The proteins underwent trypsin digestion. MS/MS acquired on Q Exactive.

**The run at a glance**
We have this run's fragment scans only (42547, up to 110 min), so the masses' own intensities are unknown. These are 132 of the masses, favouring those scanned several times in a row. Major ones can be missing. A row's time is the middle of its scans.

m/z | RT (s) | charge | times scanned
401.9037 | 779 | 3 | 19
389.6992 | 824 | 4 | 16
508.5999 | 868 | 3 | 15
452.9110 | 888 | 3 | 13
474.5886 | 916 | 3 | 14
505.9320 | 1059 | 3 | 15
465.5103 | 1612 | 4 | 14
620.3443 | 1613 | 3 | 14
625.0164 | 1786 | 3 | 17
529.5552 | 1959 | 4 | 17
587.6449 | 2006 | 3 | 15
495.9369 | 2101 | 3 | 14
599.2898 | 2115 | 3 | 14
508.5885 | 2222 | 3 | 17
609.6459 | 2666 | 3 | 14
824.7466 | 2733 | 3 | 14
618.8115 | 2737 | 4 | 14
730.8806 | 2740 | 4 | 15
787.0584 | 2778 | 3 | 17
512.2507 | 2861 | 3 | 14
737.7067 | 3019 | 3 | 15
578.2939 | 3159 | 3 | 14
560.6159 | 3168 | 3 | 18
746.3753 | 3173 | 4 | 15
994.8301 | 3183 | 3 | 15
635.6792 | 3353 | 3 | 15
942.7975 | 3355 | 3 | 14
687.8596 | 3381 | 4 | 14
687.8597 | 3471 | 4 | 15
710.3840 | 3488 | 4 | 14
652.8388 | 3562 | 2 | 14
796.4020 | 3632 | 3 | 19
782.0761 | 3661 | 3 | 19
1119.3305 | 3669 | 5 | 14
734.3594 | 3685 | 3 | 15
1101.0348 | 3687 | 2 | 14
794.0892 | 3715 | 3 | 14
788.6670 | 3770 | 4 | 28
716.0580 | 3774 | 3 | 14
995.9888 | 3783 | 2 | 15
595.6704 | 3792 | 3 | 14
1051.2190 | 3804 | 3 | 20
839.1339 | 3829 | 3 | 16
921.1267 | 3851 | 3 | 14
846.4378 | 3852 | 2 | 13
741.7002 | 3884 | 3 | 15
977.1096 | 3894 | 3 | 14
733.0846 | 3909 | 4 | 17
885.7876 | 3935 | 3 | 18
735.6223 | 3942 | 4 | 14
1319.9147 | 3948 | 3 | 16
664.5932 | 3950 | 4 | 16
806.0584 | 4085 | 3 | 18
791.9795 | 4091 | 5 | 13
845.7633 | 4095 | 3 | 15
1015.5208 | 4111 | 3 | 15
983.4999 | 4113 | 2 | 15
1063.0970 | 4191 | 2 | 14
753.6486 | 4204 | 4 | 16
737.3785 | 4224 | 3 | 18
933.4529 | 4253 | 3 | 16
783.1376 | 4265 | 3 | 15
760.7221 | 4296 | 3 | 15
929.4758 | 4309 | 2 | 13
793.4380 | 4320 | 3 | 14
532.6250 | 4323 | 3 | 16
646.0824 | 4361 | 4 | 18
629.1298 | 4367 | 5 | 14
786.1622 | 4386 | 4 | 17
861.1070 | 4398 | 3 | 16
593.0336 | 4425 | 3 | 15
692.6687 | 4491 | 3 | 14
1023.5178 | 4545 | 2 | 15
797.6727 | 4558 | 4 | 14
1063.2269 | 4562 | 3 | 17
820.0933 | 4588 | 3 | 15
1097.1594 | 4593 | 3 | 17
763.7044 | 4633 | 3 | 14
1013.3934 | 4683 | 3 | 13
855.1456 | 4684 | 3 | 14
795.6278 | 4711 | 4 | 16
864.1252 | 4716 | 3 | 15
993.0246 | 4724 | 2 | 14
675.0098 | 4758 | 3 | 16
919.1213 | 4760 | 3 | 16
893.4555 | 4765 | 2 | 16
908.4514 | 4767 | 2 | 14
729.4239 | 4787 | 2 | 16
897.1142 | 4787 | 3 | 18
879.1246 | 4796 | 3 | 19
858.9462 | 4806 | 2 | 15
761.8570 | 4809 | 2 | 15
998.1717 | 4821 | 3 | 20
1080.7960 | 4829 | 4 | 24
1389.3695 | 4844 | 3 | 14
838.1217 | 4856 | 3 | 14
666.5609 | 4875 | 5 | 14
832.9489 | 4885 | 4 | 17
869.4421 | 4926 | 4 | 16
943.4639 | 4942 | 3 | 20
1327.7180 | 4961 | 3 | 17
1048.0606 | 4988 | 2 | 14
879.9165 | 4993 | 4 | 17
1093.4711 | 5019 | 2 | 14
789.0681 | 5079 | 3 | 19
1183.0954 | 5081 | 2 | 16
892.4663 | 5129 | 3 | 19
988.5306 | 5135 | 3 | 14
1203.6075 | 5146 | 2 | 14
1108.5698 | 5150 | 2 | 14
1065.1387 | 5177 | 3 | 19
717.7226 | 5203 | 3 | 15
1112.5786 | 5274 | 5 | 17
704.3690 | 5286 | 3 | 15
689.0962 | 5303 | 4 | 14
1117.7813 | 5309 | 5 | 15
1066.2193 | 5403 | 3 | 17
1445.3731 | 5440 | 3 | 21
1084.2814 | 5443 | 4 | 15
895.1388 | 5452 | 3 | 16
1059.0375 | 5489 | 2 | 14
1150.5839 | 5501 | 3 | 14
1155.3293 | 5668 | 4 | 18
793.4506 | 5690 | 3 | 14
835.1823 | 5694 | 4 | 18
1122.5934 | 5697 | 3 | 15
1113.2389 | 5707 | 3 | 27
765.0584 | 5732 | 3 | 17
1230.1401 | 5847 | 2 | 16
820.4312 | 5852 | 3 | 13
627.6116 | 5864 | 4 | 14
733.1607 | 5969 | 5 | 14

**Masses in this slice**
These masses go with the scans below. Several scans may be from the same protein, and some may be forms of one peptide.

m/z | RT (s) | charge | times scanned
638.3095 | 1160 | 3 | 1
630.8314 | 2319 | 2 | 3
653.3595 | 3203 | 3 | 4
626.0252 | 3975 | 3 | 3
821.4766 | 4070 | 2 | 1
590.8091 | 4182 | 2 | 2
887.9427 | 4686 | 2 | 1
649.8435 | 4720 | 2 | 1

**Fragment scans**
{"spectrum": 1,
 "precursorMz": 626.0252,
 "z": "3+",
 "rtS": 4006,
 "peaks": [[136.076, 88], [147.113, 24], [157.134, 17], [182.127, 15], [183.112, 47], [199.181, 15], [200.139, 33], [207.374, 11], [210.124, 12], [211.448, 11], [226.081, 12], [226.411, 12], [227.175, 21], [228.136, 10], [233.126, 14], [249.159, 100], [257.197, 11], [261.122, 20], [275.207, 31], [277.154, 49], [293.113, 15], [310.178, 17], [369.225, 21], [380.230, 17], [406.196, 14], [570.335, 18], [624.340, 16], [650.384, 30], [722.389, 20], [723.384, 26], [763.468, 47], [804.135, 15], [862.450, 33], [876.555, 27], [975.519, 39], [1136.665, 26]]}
Peptide: QVVALDNPYILLFDKK, probable
Peak identities:
147.113 y1
275.207 y2
650.384 y5
763.468 y6
876.555 y7
1136.665 y9
228.136 b2
257.197 y2-H2O
210.124 b2-H2O
310.178 b3-NH3
380.230 b4-H2O
722.389 b7-H2O
200.139 a2
199.181 internal IL-CO
227.175 internal IL
233.126 internal PY-CO
249.159 internal YI-CO
261.122 internal PY
277.154 internal YI
136.076 Y immonium

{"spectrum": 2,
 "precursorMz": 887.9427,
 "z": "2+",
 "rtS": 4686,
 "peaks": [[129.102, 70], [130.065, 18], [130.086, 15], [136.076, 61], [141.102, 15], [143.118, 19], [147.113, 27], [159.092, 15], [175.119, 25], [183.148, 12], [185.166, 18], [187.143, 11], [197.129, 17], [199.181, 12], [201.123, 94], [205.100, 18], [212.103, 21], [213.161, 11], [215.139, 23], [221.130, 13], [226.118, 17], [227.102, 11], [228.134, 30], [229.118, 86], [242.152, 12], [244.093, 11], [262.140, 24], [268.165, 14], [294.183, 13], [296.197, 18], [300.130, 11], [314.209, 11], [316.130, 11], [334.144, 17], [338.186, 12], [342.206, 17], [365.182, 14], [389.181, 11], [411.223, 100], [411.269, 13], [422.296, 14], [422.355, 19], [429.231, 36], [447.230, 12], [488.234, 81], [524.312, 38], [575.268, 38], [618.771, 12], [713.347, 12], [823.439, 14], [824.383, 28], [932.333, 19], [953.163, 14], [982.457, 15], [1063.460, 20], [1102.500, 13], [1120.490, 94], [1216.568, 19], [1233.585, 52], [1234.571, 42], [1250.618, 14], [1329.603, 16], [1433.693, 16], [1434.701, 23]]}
Peptide: DIISILGMDELSPEDK, confident
Peak identities:
147.113 y1
262.140 y2
488.234 y4
575.268 y5
1063.460 y9
1120.490 y10
1233.585 y11
1433.693 y13
229.118 b2
342.206 b3
429.231 b4
129.102 y1-H2O
130.086 y1-NH3
1329.603 y12-NH3
411.223 b4-H2O
524.312 b5-H2O
201.123 a2
314.209 a3
227.102 internal PE
1434.701 y13 iso1

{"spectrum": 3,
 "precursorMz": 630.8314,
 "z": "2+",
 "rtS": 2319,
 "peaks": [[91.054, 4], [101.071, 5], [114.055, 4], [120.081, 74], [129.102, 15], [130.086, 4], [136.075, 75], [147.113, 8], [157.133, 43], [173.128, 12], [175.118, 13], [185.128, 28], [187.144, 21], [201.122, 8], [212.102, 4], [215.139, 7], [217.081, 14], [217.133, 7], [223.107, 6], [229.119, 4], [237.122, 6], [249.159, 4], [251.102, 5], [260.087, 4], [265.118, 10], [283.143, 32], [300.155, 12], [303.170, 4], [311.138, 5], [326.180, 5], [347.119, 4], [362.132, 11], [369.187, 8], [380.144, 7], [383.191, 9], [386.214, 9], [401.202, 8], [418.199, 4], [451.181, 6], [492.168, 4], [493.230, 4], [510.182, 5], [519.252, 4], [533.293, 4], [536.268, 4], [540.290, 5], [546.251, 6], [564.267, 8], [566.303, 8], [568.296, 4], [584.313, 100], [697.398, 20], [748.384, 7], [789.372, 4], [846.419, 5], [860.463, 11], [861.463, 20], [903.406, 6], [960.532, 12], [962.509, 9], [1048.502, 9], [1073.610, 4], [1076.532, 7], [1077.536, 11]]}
Peptide: ALDTYIPTPNR, confident
Peak identities:
175.118 y1
386.214 y3
584.313 y5
697.398 y6
860.463 y7
1076.532 y9
185.128 b2
300.155 b3
401.202 b4
564.267 b5
369.187 y3-NH3
566.303 y5-H2O
383.191 b4-H2O
546.251 b5-H2O
157.133 a2
536.268 a5
201.122 internal LD-CO
212.102 internal PN
217.081 internal DT
229.119 internal LD
237.122 internal TY-CO
265.118 internal TY
362.132 internal DTY-H2O
380.144 internal DTY
493.230 internal LDTY
136.075 Y immonium

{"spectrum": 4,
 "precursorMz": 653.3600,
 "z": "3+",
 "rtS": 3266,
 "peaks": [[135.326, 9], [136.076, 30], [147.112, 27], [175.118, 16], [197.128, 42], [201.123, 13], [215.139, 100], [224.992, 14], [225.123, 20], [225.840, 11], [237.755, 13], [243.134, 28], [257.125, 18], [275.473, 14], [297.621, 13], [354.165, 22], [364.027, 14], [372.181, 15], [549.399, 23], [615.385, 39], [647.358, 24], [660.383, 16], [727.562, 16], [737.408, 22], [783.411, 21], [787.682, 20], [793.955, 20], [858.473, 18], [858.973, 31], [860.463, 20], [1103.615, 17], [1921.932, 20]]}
Peptide: EIELKDKLENMGAQLVK, probable
Peak identities:
147.112 y1
615.385 y6
860.463 y8
737.408 y13++
793.955 y14++
858.473 y15++
243.134 b2
372.181 b3
225.123 b2-H2O
354.165 b3-H2O
215.139 a2
647.358 precursor-H2O+++
257.125 internal GAQ
858.973 y15++ iso1

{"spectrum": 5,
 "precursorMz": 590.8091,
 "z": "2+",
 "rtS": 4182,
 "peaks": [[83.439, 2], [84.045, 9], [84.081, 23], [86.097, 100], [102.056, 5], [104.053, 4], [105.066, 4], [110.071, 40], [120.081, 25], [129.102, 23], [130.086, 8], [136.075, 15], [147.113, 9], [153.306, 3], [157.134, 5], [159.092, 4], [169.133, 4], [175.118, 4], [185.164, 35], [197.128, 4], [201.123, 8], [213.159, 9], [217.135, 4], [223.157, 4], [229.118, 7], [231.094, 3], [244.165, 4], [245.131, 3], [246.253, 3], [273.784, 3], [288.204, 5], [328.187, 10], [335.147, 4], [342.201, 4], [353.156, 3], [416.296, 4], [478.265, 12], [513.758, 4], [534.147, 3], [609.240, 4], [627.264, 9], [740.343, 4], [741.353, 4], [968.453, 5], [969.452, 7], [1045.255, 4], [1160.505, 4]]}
Peptide: VIDLIC[Methylthio]PFSK, confident
Peak identities:
147.113 y1
478.265 y4
627.264 y5
740.343 y6
968.453 y8
213.159 b2
328.187 b3
129.102 y1-H2O
130.086 y1-NH3
185.164 a2
201.123 internal ID-CO
229.118 internal ID
342.201 internal IDL
84.081 K-NH3 immonium
86.097 L/I immonium
120.081 F immonium

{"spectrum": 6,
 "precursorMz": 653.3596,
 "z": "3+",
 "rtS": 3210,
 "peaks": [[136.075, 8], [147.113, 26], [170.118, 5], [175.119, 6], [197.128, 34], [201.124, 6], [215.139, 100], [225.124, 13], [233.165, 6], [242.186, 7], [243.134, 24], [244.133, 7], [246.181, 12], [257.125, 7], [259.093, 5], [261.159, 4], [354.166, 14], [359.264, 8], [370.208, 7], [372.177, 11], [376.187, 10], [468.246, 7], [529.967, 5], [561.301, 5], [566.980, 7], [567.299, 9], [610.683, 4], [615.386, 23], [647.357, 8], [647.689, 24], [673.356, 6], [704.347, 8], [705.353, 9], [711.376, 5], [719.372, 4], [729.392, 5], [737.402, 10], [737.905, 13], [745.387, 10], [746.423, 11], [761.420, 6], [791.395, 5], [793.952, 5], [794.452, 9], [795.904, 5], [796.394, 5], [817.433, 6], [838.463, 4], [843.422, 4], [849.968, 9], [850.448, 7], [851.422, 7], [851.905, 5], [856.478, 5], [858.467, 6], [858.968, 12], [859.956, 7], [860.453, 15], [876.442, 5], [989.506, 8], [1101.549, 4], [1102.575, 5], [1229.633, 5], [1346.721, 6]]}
Same precursor as scan 4. The peaks in common include scan 4's b2, b3, y1, y6, y8, y13++, y14++ and y15++.
Peptide: EIELKDKLENMGAQLVK, confident
Peak identities:
147.113 y1
246.181 y2
359.264 y3
615.386 y6
746.423 y7
860.453 y8
989.506 y9
1102.575 y10
673.356 y12++
737.402 y13++
793.952 y14++
858.467 y15++
243.134 b2
372.177 b3
856.478 b7
729.392 y7-NH3
849.968 y15-NH3++
225.124 b2-H2O
354.166 b3-H2O
838.463 b7-H2O
791.395 b14-H2O++
215.139 a2
647.357 precursor-H2O+++
647.689 precursor-NH3+++
242.186 internal LK
257.125 internal GAQ
370.208 internal GAQL
737.905 y13++ iso1
794.452 y14++ iso1
858.968 y15++ iso1

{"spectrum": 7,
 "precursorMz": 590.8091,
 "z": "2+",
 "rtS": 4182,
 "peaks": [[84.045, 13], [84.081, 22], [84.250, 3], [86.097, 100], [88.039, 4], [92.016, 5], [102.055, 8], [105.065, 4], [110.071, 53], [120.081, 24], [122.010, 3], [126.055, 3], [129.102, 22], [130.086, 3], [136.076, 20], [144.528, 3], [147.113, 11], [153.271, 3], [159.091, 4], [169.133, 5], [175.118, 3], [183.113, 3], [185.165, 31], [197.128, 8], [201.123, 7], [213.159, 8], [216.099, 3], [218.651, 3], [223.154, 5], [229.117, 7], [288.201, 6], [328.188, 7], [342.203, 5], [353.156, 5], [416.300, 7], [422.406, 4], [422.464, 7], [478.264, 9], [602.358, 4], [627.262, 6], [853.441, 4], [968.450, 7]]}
The same precursor as scan 5 and at about the same time. Recurring here: scan 5's b2, b3, y1, y4, y5 and y8.
Peptide: VIDLIC[Methylthio]PFSK, confident
Peak identities:
147.113 y1
478.264 y4
627.262 y5
968.450 y8
213.159 b2
328.188 b3
129.102 y1-H2O
130.086 y1-NH3
185.165 a2
201.123 internal ID-CO
229.117 internal ID
342.203 internal IDL
84.081 K-NH3 immonium
86.097 L/I immonium
88.039 D immonium
120.081 F immonium

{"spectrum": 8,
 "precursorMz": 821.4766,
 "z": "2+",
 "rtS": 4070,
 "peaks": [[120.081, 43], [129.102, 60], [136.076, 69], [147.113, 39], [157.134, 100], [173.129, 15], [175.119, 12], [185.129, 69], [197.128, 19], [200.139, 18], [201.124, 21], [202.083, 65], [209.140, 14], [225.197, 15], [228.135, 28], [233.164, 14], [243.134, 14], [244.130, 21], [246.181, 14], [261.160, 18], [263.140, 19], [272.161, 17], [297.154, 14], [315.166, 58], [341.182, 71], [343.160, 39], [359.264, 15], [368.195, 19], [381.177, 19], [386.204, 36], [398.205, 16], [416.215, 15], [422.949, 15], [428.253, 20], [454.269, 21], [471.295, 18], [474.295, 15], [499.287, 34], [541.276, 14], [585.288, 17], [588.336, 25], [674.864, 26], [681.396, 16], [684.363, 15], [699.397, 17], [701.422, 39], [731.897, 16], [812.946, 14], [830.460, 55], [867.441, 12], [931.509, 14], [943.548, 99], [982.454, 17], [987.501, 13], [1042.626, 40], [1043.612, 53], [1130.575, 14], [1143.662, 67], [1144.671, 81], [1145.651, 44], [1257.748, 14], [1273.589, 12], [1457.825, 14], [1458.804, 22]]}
Peptide: AISNLTVLELNDLVK, confident
Peak identities:
147.113 y1
246.181 y2
359.264 y3
474.295 y4
588.336 y5
701.422 y6
830.460 y7
943.548 y8
1042.626 y9
1143.662 y10
1457.825 y13
185.129 b2
272.161 b3
386.204 b4
499.287 b5
699.397 b7
129.102 y1-H2O
368.195 b4-H2O
681.396 b7-H2O
157.134 a2
471.295 a5
297.154 internal ISN-H2O
315.166 internal ISN
343.160 internal LND
416.215 internal SNLT
428.253 internal ISNL
1144.671 y10 iso1

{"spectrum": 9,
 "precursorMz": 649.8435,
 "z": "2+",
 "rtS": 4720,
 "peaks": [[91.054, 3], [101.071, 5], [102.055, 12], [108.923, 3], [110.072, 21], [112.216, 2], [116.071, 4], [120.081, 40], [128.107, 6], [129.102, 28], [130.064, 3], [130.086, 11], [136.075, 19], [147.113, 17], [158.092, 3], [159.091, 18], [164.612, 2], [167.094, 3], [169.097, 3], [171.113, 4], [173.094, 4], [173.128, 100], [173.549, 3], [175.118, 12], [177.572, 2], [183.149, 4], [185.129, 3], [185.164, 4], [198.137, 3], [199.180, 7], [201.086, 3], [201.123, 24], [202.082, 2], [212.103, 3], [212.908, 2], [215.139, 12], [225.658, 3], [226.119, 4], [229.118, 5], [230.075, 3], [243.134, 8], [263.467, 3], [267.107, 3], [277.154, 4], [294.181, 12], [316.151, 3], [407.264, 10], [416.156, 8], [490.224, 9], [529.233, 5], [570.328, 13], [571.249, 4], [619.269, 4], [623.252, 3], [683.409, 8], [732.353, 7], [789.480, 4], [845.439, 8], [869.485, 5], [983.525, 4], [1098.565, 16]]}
Peptide: SIDNWLYLFK, confident
Peak identities:
147.113 y1
294.181 y2
407.264 y3
570.328 y4
683.409 y5
869.485 y6
983.525 y7
1098.565 y8
201.123 b2
316.151 b3
129.102 y1-H2O
130.086 y1-NH3
277.154 y2-NH3
173.128 a2
202.082 internal DN-CO
229.118 internal ID
230.075 internal DN
416.156 internal DNW
120.081 F immonium
136.075 Y immonium
159.091 W immonium

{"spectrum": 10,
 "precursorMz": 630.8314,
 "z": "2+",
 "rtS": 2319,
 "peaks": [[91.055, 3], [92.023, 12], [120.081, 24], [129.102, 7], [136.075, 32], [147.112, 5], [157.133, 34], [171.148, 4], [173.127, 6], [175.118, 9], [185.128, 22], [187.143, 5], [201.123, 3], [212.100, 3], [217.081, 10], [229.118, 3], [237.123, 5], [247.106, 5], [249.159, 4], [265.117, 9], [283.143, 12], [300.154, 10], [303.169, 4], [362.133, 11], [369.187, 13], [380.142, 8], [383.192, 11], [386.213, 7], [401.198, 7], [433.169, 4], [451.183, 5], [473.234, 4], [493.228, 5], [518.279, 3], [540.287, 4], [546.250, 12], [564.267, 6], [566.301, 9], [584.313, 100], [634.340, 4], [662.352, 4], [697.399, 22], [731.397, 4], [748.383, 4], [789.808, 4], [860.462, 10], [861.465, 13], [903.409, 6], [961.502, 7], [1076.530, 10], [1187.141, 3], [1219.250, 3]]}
The same precursor as scan 3 and at about the same time. Shared peaks include scan 3's b4, b5, y1, y3, y5, y6, y7 and y9.
Peptide: ALDTYIPTPNR, confident
Peak identities:
175.118 y1
386.213 y3
584.313 y5
697.399 y6
860.462 y7
961.502 y8
1076.530 y9
185.128 b2
300.154 b3
401.198 b4
564.267 b5
369.187 y3-NH3
566.301 y5-H2O
383.192 b4-H2O
546.250 b5-H2O
157.133 a2
201.123 internal LD-CO
212.100 internal PN
217.081 internal DT
229.118 internal LD
237.123 internal TY-CO
247.106 internal TY-H2O
265.117 internal TY
362.133 internal DTY-H2O
380.142 internal DTY
493.228 internal LDTY
136.075 Y immonium

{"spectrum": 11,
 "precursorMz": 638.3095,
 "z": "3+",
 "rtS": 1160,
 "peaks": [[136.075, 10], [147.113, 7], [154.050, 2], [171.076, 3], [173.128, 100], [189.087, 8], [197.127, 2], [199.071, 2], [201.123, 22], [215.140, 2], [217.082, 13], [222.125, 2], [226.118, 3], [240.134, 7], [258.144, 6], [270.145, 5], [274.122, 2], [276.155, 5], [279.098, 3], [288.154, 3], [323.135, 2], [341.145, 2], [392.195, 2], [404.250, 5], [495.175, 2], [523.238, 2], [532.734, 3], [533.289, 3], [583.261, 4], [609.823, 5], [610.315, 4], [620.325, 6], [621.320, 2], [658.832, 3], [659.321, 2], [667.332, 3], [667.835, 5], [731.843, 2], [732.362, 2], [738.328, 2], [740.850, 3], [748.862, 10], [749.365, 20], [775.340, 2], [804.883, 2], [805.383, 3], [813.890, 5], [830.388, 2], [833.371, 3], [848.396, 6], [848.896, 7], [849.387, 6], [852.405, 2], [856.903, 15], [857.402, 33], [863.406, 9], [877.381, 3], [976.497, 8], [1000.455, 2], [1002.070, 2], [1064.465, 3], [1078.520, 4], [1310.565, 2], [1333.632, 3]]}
Peptide: SLSEYDNKLNESEKEK, confident
Peak identities:
147.113 y1
276.155 y2
404.250 y3
533.289 y4
620.325 y5
749.365 y6
863.406 y7
976.497 y8
609.823 y10++
667.332 y11++
748.862 y12++
856.903 y14++
201.123 b2
288.154 b3
258.144 y2-H2O
804.883 y13-NH3++
848.396 y14-NH3++
270.145 b3-H2O
173.128 a2
189.087 internal SE-CO
199.071 internal SE-H2O
217.082 internal SE
279.098 internal YD
495.175 internal SEYD
136.075 Y immonium
667.835 y11++ iso1
805.383 y13-NH3++ iso1
848.896 y14-NH3++ iso1

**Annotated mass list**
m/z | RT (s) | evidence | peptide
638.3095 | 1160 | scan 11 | SLSEYDNKLNESEKEK
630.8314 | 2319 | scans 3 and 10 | ALDTYIPTPNR
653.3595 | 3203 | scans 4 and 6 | EIELKDKLENMGAQLVK
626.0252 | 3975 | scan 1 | QVVALDNPYILLFDKK
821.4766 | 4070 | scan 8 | AISNLTVLELNDLVK
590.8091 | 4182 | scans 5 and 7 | VIDLIC[Methylthio]PFSK
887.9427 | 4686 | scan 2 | DIISILGMDELSPEDK
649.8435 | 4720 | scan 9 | SIDNWLYLFK